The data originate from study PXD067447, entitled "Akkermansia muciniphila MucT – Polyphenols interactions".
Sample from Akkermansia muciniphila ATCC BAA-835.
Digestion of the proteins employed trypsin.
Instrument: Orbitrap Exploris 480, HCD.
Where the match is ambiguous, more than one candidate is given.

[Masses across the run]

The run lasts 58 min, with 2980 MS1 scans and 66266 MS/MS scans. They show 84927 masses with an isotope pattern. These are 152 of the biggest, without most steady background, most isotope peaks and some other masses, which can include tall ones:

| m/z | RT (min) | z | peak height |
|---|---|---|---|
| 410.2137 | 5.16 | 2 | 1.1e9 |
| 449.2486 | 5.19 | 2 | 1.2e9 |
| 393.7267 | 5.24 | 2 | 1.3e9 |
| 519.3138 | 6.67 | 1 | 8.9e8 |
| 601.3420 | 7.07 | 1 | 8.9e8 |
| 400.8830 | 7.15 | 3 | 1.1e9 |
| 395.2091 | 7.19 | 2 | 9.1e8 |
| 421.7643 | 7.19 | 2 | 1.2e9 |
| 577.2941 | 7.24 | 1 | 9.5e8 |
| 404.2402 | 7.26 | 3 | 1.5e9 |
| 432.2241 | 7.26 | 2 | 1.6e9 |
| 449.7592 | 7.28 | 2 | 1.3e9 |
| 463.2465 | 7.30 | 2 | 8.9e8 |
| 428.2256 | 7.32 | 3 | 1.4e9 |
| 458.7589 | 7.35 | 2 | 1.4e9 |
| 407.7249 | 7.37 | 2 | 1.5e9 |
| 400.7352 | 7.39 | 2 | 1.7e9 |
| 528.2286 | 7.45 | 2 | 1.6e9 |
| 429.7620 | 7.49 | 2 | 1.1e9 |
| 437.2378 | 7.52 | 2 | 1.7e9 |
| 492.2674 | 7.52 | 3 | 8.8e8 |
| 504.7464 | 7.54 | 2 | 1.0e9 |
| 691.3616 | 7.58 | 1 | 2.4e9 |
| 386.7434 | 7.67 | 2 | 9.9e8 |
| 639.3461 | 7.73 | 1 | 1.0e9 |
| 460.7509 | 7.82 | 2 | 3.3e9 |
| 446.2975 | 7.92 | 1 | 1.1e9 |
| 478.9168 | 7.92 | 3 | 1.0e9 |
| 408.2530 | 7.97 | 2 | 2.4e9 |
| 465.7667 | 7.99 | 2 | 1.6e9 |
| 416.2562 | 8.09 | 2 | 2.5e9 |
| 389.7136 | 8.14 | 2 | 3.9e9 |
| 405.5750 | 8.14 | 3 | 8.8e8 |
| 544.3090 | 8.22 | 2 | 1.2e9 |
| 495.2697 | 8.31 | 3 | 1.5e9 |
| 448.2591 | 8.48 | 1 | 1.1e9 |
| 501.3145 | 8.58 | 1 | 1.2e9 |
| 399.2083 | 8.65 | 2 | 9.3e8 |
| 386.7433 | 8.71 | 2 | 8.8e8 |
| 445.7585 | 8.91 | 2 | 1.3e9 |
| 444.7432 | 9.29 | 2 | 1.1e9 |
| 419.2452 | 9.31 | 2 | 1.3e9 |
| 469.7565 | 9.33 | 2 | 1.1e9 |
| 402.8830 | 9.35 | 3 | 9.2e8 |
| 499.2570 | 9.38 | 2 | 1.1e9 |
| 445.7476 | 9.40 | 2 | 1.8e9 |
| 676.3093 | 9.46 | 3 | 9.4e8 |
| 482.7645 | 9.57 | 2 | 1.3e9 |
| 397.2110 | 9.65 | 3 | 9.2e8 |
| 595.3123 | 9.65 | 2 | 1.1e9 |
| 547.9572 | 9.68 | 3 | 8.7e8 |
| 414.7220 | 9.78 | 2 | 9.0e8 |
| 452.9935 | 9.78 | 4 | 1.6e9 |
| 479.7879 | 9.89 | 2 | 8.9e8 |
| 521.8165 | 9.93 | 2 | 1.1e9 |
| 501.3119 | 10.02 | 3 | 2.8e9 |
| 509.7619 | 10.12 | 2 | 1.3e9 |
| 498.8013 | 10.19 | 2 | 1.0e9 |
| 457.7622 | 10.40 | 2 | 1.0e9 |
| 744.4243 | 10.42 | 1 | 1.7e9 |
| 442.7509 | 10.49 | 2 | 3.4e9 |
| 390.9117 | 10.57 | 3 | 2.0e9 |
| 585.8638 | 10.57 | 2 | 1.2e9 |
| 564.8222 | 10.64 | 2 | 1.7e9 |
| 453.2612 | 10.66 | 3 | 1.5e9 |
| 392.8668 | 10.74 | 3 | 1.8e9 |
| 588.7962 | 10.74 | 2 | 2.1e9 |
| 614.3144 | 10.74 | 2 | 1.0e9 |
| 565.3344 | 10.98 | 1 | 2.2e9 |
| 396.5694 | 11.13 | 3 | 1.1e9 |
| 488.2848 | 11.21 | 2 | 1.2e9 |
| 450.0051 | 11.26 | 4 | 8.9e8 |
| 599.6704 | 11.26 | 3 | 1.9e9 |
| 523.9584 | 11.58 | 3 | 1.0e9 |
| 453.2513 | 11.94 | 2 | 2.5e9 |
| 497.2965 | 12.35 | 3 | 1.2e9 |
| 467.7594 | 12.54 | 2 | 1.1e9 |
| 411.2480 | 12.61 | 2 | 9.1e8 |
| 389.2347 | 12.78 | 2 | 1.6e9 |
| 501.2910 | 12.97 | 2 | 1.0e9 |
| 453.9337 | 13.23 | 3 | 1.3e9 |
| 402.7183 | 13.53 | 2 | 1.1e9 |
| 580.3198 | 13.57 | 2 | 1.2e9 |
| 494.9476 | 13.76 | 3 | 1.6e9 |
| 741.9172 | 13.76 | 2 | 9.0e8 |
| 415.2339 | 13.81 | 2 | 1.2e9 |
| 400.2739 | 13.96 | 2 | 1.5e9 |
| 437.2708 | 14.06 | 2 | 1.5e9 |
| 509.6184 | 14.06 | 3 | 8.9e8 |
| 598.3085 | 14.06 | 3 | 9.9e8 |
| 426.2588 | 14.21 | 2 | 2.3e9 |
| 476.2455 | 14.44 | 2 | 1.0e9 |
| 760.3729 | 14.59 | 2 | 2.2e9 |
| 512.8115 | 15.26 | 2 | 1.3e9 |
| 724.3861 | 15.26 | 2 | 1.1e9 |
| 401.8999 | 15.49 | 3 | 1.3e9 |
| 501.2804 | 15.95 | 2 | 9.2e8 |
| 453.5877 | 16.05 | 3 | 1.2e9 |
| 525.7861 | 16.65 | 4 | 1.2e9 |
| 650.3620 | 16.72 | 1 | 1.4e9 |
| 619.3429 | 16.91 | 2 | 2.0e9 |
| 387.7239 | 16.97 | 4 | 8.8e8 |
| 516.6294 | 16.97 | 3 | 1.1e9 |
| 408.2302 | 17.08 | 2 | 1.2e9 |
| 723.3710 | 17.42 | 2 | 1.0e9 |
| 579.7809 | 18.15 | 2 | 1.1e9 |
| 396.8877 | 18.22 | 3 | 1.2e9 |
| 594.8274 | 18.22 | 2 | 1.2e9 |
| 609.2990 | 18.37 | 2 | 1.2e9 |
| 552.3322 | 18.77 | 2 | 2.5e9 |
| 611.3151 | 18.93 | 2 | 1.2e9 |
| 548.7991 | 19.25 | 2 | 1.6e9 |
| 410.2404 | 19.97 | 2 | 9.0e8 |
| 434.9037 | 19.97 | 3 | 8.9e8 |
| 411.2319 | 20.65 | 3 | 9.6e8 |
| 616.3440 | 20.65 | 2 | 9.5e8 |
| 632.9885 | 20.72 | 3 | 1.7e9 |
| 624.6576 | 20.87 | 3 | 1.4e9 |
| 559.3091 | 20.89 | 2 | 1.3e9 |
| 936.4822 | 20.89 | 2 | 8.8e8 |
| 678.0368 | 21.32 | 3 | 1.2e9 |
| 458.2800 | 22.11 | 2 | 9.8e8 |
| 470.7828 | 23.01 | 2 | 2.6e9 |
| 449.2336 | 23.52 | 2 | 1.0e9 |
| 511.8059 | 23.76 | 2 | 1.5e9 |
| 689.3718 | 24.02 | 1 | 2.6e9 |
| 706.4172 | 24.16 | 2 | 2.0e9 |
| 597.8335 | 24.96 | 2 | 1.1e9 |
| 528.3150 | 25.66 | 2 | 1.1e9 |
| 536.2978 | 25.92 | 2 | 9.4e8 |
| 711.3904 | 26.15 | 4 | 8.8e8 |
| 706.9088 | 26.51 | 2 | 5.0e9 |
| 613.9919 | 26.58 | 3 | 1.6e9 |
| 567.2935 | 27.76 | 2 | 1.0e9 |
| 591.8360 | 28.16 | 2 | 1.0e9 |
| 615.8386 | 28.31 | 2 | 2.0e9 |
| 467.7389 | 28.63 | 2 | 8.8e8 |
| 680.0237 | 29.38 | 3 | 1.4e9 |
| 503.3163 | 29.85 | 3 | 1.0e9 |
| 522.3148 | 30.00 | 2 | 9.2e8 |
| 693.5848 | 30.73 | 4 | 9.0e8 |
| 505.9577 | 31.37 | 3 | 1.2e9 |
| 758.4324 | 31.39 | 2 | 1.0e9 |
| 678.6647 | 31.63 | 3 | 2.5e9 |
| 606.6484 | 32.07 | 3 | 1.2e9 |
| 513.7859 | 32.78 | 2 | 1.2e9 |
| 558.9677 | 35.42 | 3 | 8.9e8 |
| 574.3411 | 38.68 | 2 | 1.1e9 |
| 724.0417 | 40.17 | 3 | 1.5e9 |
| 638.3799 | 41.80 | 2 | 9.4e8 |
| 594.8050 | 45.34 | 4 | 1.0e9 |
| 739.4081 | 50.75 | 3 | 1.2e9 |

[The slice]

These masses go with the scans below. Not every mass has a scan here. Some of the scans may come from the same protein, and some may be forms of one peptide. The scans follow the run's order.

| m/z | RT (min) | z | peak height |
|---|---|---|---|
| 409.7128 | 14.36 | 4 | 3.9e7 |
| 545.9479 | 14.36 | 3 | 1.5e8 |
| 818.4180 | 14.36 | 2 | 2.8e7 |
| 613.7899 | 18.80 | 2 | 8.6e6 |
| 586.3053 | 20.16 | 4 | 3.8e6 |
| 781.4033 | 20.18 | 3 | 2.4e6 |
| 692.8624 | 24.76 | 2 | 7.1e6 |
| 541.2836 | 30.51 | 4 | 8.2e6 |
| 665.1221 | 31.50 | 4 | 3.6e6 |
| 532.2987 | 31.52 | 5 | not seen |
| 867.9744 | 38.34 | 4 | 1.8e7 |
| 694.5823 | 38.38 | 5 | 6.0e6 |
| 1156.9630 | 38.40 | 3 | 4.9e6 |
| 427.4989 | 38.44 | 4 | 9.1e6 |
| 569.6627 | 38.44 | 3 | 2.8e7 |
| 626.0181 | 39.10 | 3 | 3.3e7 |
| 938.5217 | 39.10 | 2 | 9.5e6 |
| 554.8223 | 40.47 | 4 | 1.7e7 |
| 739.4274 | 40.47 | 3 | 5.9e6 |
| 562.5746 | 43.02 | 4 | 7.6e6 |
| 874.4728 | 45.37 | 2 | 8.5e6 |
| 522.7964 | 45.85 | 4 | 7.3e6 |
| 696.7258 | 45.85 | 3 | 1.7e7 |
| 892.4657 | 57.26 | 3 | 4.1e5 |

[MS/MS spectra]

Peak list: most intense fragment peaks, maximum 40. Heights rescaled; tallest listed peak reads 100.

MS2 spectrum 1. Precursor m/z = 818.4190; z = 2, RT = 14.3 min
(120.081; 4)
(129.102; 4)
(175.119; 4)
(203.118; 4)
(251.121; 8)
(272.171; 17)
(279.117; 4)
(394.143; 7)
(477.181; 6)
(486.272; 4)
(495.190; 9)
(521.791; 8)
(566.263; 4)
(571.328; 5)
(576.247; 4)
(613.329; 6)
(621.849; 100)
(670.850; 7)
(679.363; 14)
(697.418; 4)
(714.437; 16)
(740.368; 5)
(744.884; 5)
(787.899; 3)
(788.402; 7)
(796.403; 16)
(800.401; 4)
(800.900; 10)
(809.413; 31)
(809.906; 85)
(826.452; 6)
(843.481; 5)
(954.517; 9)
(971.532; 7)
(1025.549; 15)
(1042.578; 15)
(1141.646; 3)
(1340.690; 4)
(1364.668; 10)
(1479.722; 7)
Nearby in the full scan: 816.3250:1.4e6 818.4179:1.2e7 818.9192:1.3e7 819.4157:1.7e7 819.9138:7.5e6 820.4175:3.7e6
Matched peaks:
175.12 y1
272.17 y2
714.44 y6
843.48 y7
971.53 y8
486.27 y8^2
1042.58 y9
521.79 y9^2
1141.65 y10
571.33 y10^2
621.85 y11^2
679.36 y12^2
744.88 y13^2
279.12 b2
394.14 b3
495.19 b4
1364.67 b12
697.42 y6-NH3
826.45 y7-NH3
954.52 y8-NH3
1025.55 y9-NH3
1340.69 y12-NH3
670.85 y12-NH3^2
477.18 b4-H2O
576.25 b5-H2O
251.12 a2
809.41 parent-H2O^2
809.91 parent-NH3^2
120.08 imm(F)
Potential peptides:
- FMDTVAQETGKRPR (0.99)
Source protein: Pyridoxal phosphate homeostasis protein (Amuc_1763, B2UMM5)

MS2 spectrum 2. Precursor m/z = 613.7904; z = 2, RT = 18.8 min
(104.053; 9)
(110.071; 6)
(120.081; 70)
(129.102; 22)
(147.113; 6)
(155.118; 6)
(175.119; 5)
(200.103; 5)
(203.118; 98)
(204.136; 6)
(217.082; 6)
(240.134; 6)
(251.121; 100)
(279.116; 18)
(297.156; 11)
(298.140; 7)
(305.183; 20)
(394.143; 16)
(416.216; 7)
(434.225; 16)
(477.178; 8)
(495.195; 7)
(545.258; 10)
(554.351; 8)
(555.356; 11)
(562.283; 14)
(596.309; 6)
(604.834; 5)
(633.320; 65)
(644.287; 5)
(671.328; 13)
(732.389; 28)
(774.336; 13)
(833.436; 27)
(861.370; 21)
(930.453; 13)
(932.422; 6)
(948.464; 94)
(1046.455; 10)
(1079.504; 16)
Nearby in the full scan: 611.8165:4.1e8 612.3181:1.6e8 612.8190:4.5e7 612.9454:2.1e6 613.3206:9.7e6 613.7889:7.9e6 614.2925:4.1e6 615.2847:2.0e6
Against scan 1, this peptide measures about 409.26 Da lighter. The peaks in common include that scan's b2, b3 and b4. Moved by the same mass: that scan's y6 to 305.18 (y3 here), y7 to 434.23 (y4 here), y8 to 562.28 (y5 here), y9 to 633.32 (y6 here), y10 to 732.39 (y7 here).
Matched peaks:
147.11 y1
204.14 y2
305.18 y3
434.23 y4
562.28 y5
633.32 y6
732.39 y7
833.44 y8
948.46 y9
1079.50 y10
279.12 b2
394.14 b3
495.20 b4
129.10 y1-H2O
416.22 y4-H2O
545.26 y5-NH3
930.45 y9-H2O
477.18 b4-H2O
251.12 a2
200.10 internal AQ
217.08 internal DT
104.05 imm(M)
120.08 imm(F)
Potential peptides:
- FMDTVAQETGK (0.99)
Source protein: Pyridoxal phosphate homeostasis protein (Amuc_1763, B2UMM5)

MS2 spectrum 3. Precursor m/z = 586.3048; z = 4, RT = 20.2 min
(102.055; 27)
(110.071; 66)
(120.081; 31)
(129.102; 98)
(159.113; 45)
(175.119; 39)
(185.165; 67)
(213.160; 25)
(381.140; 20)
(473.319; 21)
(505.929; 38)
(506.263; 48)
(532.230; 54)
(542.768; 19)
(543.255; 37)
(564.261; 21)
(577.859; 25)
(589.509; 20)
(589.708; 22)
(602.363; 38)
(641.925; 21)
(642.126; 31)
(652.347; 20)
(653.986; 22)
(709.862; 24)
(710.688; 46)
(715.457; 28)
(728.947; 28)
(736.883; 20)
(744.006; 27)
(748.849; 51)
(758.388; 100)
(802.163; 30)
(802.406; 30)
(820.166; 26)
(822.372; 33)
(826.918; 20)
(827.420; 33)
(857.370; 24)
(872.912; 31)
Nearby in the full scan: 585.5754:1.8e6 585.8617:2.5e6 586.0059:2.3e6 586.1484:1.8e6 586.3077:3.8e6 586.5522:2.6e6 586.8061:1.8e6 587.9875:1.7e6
Matched peaks:
175.12 y1
857.37 y8
542.77 y10^2
748.85 y14^2
822.37 y15^2
872.91 y16^2
653.99 y18^3
710.69 y20^3
213.16 b2
185.17 a2
102.06 imm(E)
110.07 imm(H)
120.08 imm(F)
Potential peptides:
- LVAVSKTFPAEDVKACHDAGQR (0.90)
Source protein: Pyridoxal phosphate homeostasis protein (Amuc_1763, B2UMM5)

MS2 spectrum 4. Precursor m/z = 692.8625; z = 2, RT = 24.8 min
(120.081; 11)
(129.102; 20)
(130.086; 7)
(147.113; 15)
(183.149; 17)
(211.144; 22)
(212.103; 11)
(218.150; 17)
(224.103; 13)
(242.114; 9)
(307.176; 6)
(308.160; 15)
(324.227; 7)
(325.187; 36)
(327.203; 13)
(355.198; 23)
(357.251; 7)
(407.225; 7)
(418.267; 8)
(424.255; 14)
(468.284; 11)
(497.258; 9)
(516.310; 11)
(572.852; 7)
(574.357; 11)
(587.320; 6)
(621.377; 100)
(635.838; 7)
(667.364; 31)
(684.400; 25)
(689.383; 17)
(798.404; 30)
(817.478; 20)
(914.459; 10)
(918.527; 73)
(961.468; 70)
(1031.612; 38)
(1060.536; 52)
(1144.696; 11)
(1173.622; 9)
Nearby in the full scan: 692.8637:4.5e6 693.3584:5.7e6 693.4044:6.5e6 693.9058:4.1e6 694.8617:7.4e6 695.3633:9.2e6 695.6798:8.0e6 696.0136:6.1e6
Matched peaks:
497.26 y5
667.36 y7
798.40 y8
961.47 y9
1060.54 y10
1173.62 y11
635.84 y12^2
212.10 b2
325.19 b3
424.26 b4
587.32 b5
307.18 b3-H2O
308.16 b3-NH3
407.23 b4-NH3
Potential peptides:
- NPIVYMGIAGHGR (0.99)
Source protein: Cytidyltransferase-related domain protein (Amuc_1747, B2UMK9)

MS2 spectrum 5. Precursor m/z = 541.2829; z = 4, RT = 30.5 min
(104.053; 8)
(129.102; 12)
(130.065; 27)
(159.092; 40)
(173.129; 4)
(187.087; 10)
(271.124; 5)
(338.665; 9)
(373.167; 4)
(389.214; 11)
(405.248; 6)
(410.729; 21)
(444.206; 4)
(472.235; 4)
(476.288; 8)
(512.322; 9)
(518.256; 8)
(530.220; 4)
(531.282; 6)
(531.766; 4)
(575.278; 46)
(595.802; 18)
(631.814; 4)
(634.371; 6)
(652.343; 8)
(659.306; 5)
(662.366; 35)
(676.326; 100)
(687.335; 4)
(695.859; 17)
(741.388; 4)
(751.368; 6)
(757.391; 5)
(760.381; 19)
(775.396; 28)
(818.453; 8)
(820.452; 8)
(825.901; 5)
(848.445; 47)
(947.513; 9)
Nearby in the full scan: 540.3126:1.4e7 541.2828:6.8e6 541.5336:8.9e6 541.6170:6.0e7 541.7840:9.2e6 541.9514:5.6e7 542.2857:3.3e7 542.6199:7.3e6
Matched peaks:
531.28 y8^2
595.80 y9^2
652.34 y10^2
695.86 y11^2
760.38 y12^2
825.90 y13^2
512.32 b5
129.10 y1-H2O
104.05 imm(M)
Potential peptides:
- GKLNVMESLEERMENVRK (0.90)
Source protein: Cytidyltransferase-related domain protein (Amuc_1747, B2UMK9)
Likely also present: KYIAWWVTGENQK [z=3] - y3 389.21, b3 405.25, b4 476.29, y4 518.26, y5 575.28, b5 662.37, y6 676.33, y7 775.40, b6 848.45, b7 947.51

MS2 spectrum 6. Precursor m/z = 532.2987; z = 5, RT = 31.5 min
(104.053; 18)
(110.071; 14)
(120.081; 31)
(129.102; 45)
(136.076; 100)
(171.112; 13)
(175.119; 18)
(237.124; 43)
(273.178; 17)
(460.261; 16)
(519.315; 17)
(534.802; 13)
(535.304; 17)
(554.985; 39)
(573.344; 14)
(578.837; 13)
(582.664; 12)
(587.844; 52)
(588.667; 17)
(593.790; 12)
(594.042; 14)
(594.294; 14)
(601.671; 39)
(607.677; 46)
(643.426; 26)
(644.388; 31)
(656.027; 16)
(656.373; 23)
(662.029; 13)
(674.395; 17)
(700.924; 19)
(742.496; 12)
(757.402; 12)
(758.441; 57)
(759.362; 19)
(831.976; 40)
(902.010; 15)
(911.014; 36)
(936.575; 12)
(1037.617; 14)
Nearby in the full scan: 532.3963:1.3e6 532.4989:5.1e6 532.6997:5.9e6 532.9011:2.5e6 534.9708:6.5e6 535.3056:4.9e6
Matched peaks:
175.12 y1
643.43 y5
742.50 y6
936.58 y8
1037.62 y9
519.32 y9^2
587.84 y10^2
644.39 y11^2
700.92 y12^2
758.44 y13^2
831.98 y14^2
554.99 y14^3
588.67 y15^3
911.01 y16^2
607.68 y16^3
662.03 y17^3
460.26 b4
573.34 b5
674.40 b6
578.84 y10-H2O^2
902.01 y16-H2O^2
656.37 b6-H2O
104.05 imm(M)
110.07 imm(H)
120.08 imm(F)
136.08 imm(Y)
Potential peptides:
- MKTVITYGTFDLLHTGHVNLLKR (0.99)
Source protein: Cytidyltransferase-related domain protein (Amuc_1747, B2UMK9)

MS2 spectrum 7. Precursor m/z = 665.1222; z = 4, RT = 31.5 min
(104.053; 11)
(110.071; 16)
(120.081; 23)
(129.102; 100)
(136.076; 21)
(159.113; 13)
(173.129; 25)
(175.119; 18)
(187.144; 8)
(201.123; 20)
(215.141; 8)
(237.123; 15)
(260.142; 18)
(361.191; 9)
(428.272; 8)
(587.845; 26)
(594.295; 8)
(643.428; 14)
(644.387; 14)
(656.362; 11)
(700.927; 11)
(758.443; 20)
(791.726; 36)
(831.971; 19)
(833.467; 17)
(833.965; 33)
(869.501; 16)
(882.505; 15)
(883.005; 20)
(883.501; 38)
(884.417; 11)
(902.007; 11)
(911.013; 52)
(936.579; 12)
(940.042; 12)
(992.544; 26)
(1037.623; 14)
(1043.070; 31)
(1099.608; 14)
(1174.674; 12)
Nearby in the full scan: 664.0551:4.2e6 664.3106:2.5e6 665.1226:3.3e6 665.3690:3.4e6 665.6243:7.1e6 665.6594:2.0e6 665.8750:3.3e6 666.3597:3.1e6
Same neutral mass as scan 6, in a different charge state and at about the same time. Shared peaks include scan 6's y8, y9, y10^2, y11^2, y12^2, y13^2, y14^2 and y16^2.
Matched peaks:
175.12 y1
643.43 y5
936.58 y8
1037.62 y9
1174.67 y10
587.85 y10^2
644.39 y11^2
700.93 y12^2
758.44 y13^2
831.97 y14^2
882.51 y15^2
911.01 y16^2
992.54 y17^2
1043.07 y18^2
1099.61 y19^2
260.14 b2
361.19 b3
902.01 y16-H2O^2
173.13 internal TV-CO
187.14 internal IT-CO
201.12 internal TV
215.14 internal IT
104.05 imm(M)
110.07 imm(H)
120.08 imm(F)
136.08 imm(Y)
883.01 y15^2 isotope
883.50 y15^2 2nd isotope
Potential peptides:
- MKTVITYGTFDLLHTGHVNLLKR (0.99)
Source protein: Cytidyltransferase-related domain protein (Amuc_1747, B2UMK9)

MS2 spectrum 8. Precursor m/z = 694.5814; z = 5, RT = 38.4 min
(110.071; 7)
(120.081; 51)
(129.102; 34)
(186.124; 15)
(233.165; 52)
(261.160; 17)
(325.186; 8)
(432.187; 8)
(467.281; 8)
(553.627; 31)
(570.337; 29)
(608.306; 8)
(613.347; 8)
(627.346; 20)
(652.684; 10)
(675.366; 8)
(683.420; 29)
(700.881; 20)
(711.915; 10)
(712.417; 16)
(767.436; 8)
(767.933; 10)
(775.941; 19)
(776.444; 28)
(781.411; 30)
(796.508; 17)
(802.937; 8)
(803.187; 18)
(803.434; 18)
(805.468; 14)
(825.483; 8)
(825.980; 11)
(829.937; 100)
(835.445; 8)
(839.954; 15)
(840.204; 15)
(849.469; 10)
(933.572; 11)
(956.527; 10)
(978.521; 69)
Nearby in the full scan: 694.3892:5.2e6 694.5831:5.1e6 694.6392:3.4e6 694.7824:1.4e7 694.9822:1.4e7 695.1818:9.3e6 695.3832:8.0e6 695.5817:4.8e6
Matched peaks:
570.34 y5
683.42 y6
796.51 y7
933.57 y8
467.28 y8^2
675.37 y11^2
781.41 y13^2
829.94 y14^2
553.63 y14^3
978.52 y17^2
652.68 y17^3
261.16 b2
700.88 b13^2
849.47 b16^2
233.17 a2
186.12 internal GK
110.07 imm(H)
120.08 imm(F)
Potential peptides:
- IFGENKVQEGLGKIPSLPPDTEWHLIGPLQR (0.90)
Source protein: Pyridoxal phosphate homeostasis protein (Amuc_1763, B2UMM5)

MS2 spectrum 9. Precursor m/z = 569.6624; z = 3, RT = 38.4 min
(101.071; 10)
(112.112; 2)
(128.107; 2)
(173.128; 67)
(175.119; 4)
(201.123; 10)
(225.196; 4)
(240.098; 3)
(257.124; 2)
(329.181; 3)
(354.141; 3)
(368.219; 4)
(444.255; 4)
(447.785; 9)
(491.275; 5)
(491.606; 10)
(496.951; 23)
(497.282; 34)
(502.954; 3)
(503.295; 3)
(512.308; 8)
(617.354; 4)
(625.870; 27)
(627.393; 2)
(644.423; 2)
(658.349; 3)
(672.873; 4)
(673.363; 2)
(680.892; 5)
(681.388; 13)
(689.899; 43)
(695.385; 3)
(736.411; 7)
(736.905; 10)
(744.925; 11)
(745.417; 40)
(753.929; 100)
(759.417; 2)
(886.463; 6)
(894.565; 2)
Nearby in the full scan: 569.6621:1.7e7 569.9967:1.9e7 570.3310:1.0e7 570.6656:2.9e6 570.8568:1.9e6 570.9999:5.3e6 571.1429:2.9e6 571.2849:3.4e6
Matched peaks:
175.12 y1
644.42 y5
894.57 y7
447.79 y7^2
512.31 y8^2
625.87 y10^2
689.90 y11^2
753.93 y12^2
502.95 y12^3
201.12 b2
329.18 b3
627.39 y5-NH3
617.35 y10-NH3^2
680.89 y11-H2O^2
681.39 y11-NH3^2
744.93 y12-H2O^2
745.42 y12-NH3^2
173.13 a2
257.12 internal QQ
101.07 imm(Q)
Potential peptides:
- SIQQNLEHILSRIR (0.99)
Source protein: Pyridoxal phosphate homeostasis protein (Amuc_1763, B2UMM5)

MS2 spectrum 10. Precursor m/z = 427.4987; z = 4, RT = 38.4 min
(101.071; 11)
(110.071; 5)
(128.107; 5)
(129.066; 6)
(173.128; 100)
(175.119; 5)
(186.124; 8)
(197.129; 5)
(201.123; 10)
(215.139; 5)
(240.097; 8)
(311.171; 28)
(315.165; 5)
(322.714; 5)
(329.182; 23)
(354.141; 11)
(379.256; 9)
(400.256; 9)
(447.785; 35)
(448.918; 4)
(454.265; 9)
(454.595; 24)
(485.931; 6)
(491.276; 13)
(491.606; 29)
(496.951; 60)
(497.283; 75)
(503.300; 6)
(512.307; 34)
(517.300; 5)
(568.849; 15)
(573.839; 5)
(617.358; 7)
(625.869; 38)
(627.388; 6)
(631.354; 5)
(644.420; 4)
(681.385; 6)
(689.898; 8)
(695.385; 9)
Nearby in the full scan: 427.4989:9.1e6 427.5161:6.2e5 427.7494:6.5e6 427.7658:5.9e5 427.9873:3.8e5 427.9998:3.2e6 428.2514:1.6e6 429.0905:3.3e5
Same neutral mass as scan 9, at another charge and at about the same time. The peaks in common include scan 9's b2, b3, y1, y5, y7^2, y8^2, y10^2 and y11^2.
Matched peaks:
175.12 y1
644.42 y5
322.71 y5^2
379.26 y6^2
447.79 y7^2
512.31 y8^2
568.85 y9^2
625.87 y10^2
689.90 y11^2
201.12 b2
329.18 b3
627.39 y5-NH3
503.30 y8-H2O^2
617.36 y10-NH3^2
681.39 y11-NH3^2
311.17 b3-H2O
173.13 a2
101.07 imm(Q)
110.07 imm(H)
Potential peptides:
- SIQQNLEHILSRIR (0.99)
Source protein: Pyridoxal phosphate homeostasis protein (Amuc_1763, B2UMM5)

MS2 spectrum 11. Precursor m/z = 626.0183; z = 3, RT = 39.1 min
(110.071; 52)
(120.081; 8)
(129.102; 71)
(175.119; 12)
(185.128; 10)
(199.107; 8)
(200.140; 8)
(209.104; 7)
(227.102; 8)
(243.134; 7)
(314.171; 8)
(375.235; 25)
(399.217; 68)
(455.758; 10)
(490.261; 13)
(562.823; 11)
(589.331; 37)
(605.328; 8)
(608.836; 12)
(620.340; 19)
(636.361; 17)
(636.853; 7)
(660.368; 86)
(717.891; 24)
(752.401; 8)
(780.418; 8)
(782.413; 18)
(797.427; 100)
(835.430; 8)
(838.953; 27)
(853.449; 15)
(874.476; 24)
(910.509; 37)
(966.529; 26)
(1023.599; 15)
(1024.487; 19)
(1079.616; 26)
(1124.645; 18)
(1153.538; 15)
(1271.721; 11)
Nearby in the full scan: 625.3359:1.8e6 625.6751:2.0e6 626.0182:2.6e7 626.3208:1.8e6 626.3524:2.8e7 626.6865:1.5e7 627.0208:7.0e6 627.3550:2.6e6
Matched peaks:
175.12 y1
375.24 y3
490.26 y4
589.33 y5
660.37 y6
797.43 y7
399.22 y7^2
910.51 y8
455.76 y8^2
1023.60 y9
1124.65 y10
562.82 y10^2
1271.72 y11
636.36 y11^2
717.89 y12^2
782.41 y13^2
838.95 y14^2
874.48 y15^2
200.14 b2
605.33 b5
752.40 b6
853.45 b7
966.53 b8
1079.62 b9
608.84 b10^2
835.43 b7-H2O
620.34 parent-NH3^3
185.13 internal AL
209.10 internal HA
243.13 internal LE
314.17 internal ALE
110.07 imm(H)
120.08 imm(F)
Potential peptides:
- KALEYFTLIHAVDSLR (0.99)
Source protein: Pyridoxal phosphate homeostasis protein (Amuc_1763, B2UMM5)

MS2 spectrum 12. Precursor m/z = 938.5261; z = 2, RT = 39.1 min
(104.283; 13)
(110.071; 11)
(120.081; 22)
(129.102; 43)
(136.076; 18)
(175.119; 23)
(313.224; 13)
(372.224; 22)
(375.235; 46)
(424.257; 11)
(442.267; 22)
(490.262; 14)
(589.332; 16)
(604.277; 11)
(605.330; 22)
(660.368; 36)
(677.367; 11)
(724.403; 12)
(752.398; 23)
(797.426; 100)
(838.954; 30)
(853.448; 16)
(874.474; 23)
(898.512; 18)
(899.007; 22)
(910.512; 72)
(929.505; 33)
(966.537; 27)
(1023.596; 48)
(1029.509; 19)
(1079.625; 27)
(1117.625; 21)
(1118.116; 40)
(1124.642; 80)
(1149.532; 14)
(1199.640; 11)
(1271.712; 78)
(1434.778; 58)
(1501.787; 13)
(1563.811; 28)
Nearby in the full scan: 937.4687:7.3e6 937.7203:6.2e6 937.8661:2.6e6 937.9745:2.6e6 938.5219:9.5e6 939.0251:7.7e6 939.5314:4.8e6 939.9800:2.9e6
Same neutral mass as scan 11, in a different charge state and at about the same time. Shared peaks include scan 11's y6, y7, y8, y9, y10, y11, y14^2 and y15^2.
Matched peaks:
175.12 y1
375.24 y3
490.26 y4
589.33 y5
660.37 y6
797.43 y7
910.51 y8
1023.60 y9
1124.64 y10
1271.71 y11
1434.78 y12
1563.81 y13
838.95 y14^2
874.47 y15^2
313.22 b3
442.27 b4
605.33 b5
752.40 b6
853.45 b7
966.54 b8
424.26 b4-H2O
1199.64 b10-NH3
724.40 a6
110.07 imm(H)
120.08 imm(F)
136.08 imm(Y)
Potential peptides:
- KALEYFTLIHAVDSLR (0.99)
Source protein: Pyridoxal phosphate homeostasis protein (Amuc_1763, B2UMM5)

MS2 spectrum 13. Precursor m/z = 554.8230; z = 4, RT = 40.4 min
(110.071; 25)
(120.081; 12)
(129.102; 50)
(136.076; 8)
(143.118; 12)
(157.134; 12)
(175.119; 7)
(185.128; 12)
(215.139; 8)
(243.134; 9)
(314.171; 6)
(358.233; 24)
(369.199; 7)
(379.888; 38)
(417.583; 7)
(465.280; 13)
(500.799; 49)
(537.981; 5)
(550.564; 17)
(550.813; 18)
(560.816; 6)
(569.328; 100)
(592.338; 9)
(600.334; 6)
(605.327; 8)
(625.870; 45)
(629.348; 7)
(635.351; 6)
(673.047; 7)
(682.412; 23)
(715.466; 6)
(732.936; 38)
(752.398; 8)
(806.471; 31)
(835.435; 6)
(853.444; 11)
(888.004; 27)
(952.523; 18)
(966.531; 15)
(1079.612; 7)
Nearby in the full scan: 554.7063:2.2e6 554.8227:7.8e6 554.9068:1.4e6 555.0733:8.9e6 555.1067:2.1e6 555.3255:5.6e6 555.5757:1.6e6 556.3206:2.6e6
Compared with scan 12, the neutral mass is about 340.23 Da heavier. Recurring here: scan 12's b5, b6, b7, b8 and y1.
Matched peaks:
175.12 y1
358.23 y6^2
465.28 y8^2
500.80 y9^2
569.33 y10^2
379.89 y10^3
625.87 y11^2
417.58 y11^3
682.41 y12^2
732.94 y13^2
806.47 y14^2
537.98 y14^3
888.00 y15^2
592.34 y15^3
952.52 y16^2
635.35 y16^3
673.05 y17^3
605.33 b5
752.40 b6
853.44 b7
966.53 b8
1079.61 b9
560.82 y10-NH3^2
835.44 b7-H2O
550.56 parent-NH3^4
157.13 internal AL-CO
185.13 internal AL
215.14 internal TL
243.13 internal LE
314.17 internal ALE
110.07 imm(H)
120.08 imm(F)
136.08 imm(Y)
550.81 parent-NH3^4 isotope
Potential peptides:
- KALEYFTLIHAVDSLRLAR (0.99)
Source protein: Pyridoxal phosphate homeostasis protein (Amuc_1763, B2UMM5)

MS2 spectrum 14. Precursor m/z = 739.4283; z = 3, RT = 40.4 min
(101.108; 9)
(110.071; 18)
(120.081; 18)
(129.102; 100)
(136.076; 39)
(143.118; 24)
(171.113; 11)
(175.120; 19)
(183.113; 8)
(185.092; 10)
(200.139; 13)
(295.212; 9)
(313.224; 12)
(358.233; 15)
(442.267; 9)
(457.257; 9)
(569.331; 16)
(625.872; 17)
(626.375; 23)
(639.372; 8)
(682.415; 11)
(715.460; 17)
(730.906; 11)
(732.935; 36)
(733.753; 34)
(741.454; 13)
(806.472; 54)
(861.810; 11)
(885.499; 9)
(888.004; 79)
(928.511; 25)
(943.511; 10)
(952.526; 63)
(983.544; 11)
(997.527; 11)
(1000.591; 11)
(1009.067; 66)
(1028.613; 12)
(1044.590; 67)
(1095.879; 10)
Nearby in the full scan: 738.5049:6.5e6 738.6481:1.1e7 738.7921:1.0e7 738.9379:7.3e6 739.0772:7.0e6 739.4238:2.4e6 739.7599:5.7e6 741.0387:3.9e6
Same neutral mass as scan 13, in a different charge state and at about the same time. Shared peaks include that scan's y6^2, y10^2, y11^2, y12^2, y13^2, y14^2, y15^2 and y16^2.
Matched peaks:
175.12 y1
715.46 y6
358.23 y6^2
1000.59 y9
569.33 y10^2
625.87 y11^2
682.42 y12^2
732.94 y13^2
806.47 y14^2
888.00 y15^2
952.53 y16^2
1009.07 y17^2
1044.59 y18^2
200.14 b2
313.22 b3
442.27 b4
183.11 b2-NH3
295.21 b3-H2O
101.11 a1
733.75 parent-NH3^3
143.12 internal AV-CO
171.11 internal AV
110.07 imm(H)
120.08 imm(F)
136.08 imm(Y)
626.38 y11^2 isotope
Potential peptides:
- KALEYFTLIHAVDSLRLAR (0.99)
Source protein: Pyridoxal phosphate homeostasis protein (Amuc_1763, B2UMM5)

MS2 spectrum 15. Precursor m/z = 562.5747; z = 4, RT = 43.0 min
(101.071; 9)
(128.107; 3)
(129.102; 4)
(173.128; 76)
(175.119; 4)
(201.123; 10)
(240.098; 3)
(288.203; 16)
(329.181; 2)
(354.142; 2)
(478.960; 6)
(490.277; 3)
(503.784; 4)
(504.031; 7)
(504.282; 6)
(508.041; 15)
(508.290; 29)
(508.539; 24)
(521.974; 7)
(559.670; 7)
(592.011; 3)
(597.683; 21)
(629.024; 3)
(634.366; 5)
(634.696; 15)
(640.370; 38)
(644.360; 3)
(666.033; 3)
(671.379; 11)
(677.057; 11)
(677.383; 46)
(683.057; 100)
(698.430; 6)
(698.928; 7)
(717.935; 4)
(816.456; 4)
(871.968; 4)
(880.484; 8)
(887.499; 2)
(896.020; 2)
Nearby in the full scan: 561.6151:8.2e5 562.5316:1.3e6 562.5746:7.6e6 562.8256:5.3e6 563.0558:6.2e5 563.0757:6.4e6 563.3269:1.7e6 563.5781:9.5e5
Compared with scan 10, this peptide measures about 540.30 Da heavier. Recurring here: scan 10's b2, b3 and y1. Moved by the same mass, divided by the ion's charge: scan 10's y7^2 to 717.94 (y12^2 here), y10^2 to 896.02 (y15^2 here).
Matched peaks:
175.12 y1
288.20 y2
717.94 y12^2
478.96 y12^3
521.97 y13^3
559.67 y14^3
896.02 y15^2
597.68 y15^3
640.37 y16^3
683.06 y17^3
201.12 b2
329.18 b3
173.13 a2
101.07 imm(Q)
Potential peptides:
- SIQQNLEHILSRIRAAELR (0.99)
Source protein: Pyridoxal phosphate homeostasis protein (Amuc_1763, B2UMM5)

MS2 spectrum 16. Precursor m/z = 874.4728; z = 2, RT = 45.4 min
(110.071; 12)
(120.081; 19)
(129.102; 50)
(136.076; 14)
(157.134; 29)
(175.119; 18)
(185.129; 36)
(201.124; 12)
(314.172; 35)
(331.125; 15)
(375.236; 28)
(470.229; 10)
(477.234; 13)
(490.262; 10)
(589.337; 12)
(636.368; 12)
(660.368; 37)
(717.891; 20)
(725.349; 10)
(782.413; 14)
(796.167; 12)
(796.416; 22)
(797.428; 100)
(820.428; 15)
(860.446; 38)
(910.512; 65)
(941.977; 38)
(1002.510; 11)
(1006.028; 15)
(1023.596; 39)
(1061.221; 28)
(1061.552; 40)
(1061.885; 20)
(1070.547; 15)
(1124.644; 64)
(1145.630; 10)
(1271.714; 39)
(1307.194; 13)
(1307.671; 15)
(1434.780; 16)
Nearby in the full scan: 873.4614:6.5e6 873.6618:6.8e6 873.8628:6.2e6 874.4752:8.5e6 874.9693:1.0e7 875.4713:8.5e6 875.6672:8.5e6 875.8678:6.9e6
Against scan 11, this peptide measures about 128.10 Da lighter. Recurring here: scan 11's y6, y7, y8, y9, y10, y11, y12^2 and y13^2. Shifted by that mass: scan 11's b5 to 477.23 (b4 here), b7 to 725.35 (b6 here).
Matched peaks:
175.12 y1
375.24 y3
490.26 y4
589.34 y5
660.37 y6
797.43 y7
910.51 y8
1023.60 y9
1124.64 y10
1271.71 y11
1434.78 y12
717.89 y12^2
782.41 y13^2
185.13 b2
314.17 b3
477.23 b4
725.35 b6
820.43 b7-H2O
157.13 a2
201.12 internal SL
110.07 imm(H)
120.08 imm(F)
136.08 imm(Y)
Potential peptides:
- ALEYFTLIHAVDSLR (0.99)
Source protein: Pyridoxal phosphate homeostasis protein (Amuc_1763, B2UMM5)

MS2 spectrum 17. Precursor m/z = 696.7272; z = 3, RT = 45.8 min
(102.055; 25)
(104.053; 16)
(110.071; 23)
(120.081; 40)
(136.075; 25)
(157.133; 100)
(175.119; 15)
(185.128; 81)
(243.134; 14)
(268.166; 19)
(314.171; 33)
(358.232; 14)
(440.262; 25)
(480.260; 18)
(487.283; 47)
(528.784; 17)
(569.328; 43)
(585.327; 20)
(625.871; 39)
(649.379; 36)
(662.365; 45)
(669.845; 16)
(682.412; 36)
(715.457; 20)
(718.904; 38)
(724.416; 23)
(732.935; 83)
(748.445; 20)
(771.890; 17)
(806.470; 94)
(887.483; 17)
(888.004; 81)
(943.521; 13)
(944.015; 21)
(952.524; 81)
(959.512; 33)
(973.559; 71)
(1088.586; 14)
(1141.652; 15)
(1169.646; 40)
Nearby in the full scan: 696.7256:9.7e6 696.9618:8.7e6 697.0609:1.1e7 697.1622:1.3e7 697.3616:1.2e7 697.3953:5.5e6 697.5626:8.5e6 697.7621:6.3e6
Against scan 13, this peptide measures about 128.10 Da lighter. Recurring here: that scan's y6^2, y10^2, y11^2, y12^2, y13^2, y14^2, y15^2 and y16^2.
Matched peaks:
175.12 y1
715.46 y6
358.23 y6^2
569.33 y10^2
625.87 y11^2
682.41 y12^2
732.94 y13^2
806.47 y14^2
888.00 y15^2
952.52 y16^2
185.13 b2
314.17 b3
1088.59 b9
724.42 y13-NH3^2
943.52 y16-H2O^2
944.02 y16-NH3^2
157.13 a2
243.13 internal LE
102.06 imm(E)
110.07 imm(H)
120.08 imm(F)
136.08 imm(Y)
Potential peptides:
- ALEYFTLIHAVDSLRLAR (0.99)
Source protein: Pyridoxal phosphate homeostasis protein (Amuc_1763, B2UMM5)
Likely also present: FIREHLYPIPGLLEEMGFSYDPQVGAFKAR [z=5] - y6 649.38, y7 748.45, b7 959.51, y9 973.56, b9 1169.65

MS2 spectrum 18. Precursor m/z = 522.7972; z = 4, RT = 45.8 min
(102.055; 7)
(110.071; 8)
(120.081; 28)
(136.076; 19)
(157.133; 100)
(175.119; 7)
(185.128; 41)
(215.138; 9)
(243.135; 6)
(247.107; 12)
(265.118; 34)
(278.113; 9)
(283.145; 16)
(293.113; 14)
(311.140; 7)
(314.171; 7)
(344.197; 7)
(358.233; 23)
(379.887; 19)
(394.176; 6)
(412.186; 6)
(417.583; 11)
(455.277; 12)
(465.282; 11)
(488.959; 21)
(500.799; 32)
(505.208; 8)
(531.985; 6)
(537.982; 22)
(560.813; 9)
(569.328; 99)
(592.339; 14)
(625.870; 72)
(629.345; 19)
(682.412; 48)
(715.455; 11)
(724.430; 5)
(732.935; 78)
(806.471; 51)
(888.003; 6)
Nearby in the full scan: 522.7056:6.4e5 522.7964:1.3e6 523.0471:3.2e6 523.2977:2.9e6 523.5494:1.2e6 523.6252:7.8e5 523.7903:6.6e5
The same neutral mass as scan 17, in a different charge state and at about the same time. The peaks in common include that scan's y6, y6^2, y10^2, y11^2, y12^2, y13^2, y14^2 and y15^2.
Matched peaks:
175.12 y1
715.46 y6
358.23 y6^2
465.28 y8^2
500.80 y9^2
569.33 y10^2
379.89 y10^3
625.87 y11^2
417.58 y11^3
682.41 y12^2
455.28 y12^3
732.94 y13^2
488.96 y13^3
806.47 y14^2
537.98 y14^3
888.00 y15^2
592.34 y15^3
185.13 b2
314.17 b3
560.81 y10-NH3^2
157.13 a2
215.14 internal TL
243.14 internal LE
265.12 internal EY-CO
283.15 internal YF-CO
293.11 internal EY
311.14 internal YF
394.18 internal YFT-H2O
412.19 internal YFT
102.06 imm(E)
110.07 imm(H)
120.08 imm(F)
136.08 imm(Y)
Potential peptides:
- ALEYFTLIHAVDSLRLAR (0.99)
Source protein: Pyridoxal phosphate homeostasis protein (Amuc_1763, B2UMM5)

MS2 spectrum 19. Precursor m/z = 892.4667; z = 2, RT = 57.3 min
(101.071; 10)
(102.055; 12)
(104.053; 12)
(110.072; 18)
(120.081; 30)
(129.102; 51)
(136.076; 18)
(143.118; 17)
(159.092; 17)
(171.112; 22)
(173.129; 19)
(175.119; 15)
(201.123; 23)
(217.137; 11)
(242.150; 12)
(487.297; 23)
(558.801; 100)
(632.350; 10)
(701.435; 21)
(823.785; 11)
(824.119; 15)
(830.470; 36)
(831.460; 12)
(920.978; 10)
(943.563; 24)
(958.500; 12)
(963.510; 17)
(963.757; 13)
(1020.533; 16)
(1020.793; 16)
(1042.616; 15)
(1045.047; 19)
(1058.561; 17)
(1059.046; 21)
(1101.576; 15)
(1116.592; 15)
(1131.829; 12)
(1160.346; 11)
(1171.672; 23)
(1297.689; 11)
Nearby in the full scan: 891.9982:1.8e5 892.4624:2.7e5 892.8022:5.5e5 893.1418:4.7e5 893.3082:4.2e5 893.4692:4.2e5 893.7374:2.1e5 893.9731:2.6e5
Matched peaks: -
Potential peptides: no peptide assigned

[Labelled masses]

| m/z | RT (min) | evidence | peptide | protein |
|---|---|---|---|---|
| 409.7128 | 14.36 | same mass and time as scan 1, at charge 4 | FMDTVAQETGKRPR | Pyridoxal phosphate homeostasis protein (B2UMM5) |
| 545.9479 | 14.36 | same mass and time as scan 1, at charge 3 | FMDTVAQETGKRPR | Pyridoxal phosphate homeostasis protein (B2UMM5) |
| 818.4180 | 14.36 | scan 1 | FMDTVAQETGKRPR | Pyridoxal phosphate homeostasis protein (B2UMM5) |
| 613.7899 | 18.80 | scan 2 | FMDTVAQETGK | Pyridoxal phosphate homeostasis protein (B2UMM5) |
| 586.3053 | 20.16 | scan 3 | LVAVSKTFPAEDVKACHDAGQR | Pyridoxal phosphate homeostasis protein (B2UMM5) |
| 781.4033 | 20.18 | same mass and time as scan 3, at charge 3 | LVAVSKTFPAEDVKACHDAGQR | Pyridoxal phosphate homeostasis protein (B2UMM5) |
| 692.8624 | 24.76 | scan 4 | NPIVYMGIAGHGR | Cytidyltransferase-related domain protein (B2UMK9) |
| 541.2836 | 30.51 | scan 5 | GKLNVMESLEERMENVRK | Cytidyltransferase-related domain protein (B2UMK9) |
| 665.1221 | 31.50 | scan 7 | MKTVITYGTFDLLHTGHVNLLKR | Cytidyltransferase-related domain protein (B2UMK9) |
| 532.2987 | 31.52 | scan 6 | MKTVITYGTFDLLHTGHVNLLKR | Cytidyltransferase-related domain protein (B2UMK9) |
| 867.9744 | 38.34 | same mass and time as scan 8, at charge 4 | IFGENKVQEGLGKIPSLPPDTEWHLIGPLQR | Pyridoxal phosphate homeostasis protein (B2UMM5) |
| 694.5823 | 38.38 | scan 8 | IFGENKVQEGLGKIPSLPPDTEWHLIGPLQR | Pyridoxal phosphate homeostasis protein (B2UMM5) |
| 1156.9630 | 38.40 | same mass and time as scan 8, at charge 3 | IFGENKVQEGLGKIPSLPPDTEWHLIGPLQR | Pyridoxal phosphate homeostasis protein (B2UMM5) |
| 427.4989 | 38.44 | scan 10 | SIQQNLEHILSRIR | Pyridoxal phosphate homeostasis protein (B2UMM5) |
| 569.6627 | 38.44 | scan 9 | SIQQNLEHILSRIR | Pyridoxal phosphate homeostasis protein (B2UMM5) |
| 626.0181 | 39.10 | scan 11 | KALEYFTLIHAVDSLR | Pyridoxal phosphate homeostasis protein (B2UMM5) |
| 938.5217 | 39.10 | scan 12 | KALEYFTLIHAVDSLR | Pyridoxal phosphate homeostasis protein (B2UMM5) |
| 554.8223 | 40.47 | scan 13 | KALEYFTLIHAVDSLRLAR | Pyridoxal phosphate homeostasis protein (B2UMM5) |
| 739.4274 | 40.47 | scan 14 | KALEYFTLIHAVDSLRLAR | Pyridoxal phosphate homeostasis protein (B2UMM5) |
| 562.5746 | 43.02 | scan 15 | SIQQNLEHILSRIRAAELR | Pyridoxal phosphate homeostasis protein (B2UMM5) |
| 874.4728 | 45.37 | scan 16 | ALEYFTLIHAVDSLR | Pyridoxal phosphate homeostasis protein (B2UMM5) |
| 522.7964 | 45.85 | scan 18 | ALEYFTLIHAVDSLRLAR | Pyridoxal phosphate homeostasis protein (B2UMM5) |
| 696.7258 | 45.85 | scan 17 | ALEYFTLIHAVDSLRLAR | Pyridoxal phosphate homeostasis protein (B2UMM5) |
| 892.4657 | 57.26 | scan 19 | unlabelled | - |

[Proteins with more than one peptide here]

- Scans 1, 2, 3, 8, 9, 10, 11, 12, 13, 14, 15, 16, 17 and 18: 10 peptides of Pyridoxal phosphate homeostasis protein (Amuc_1763, B2UMM5). These scans cover residues 2-20, 30-82 and 87-119 of its 231 residues.
- Scans 4, 5, 6 and 7: 3 peptides of Cytidyltransferase-related domain protein (Amuc_1747, B2UMK9). These scans cover residues 1-23, 45-62 and 128-140 of its 451 residues.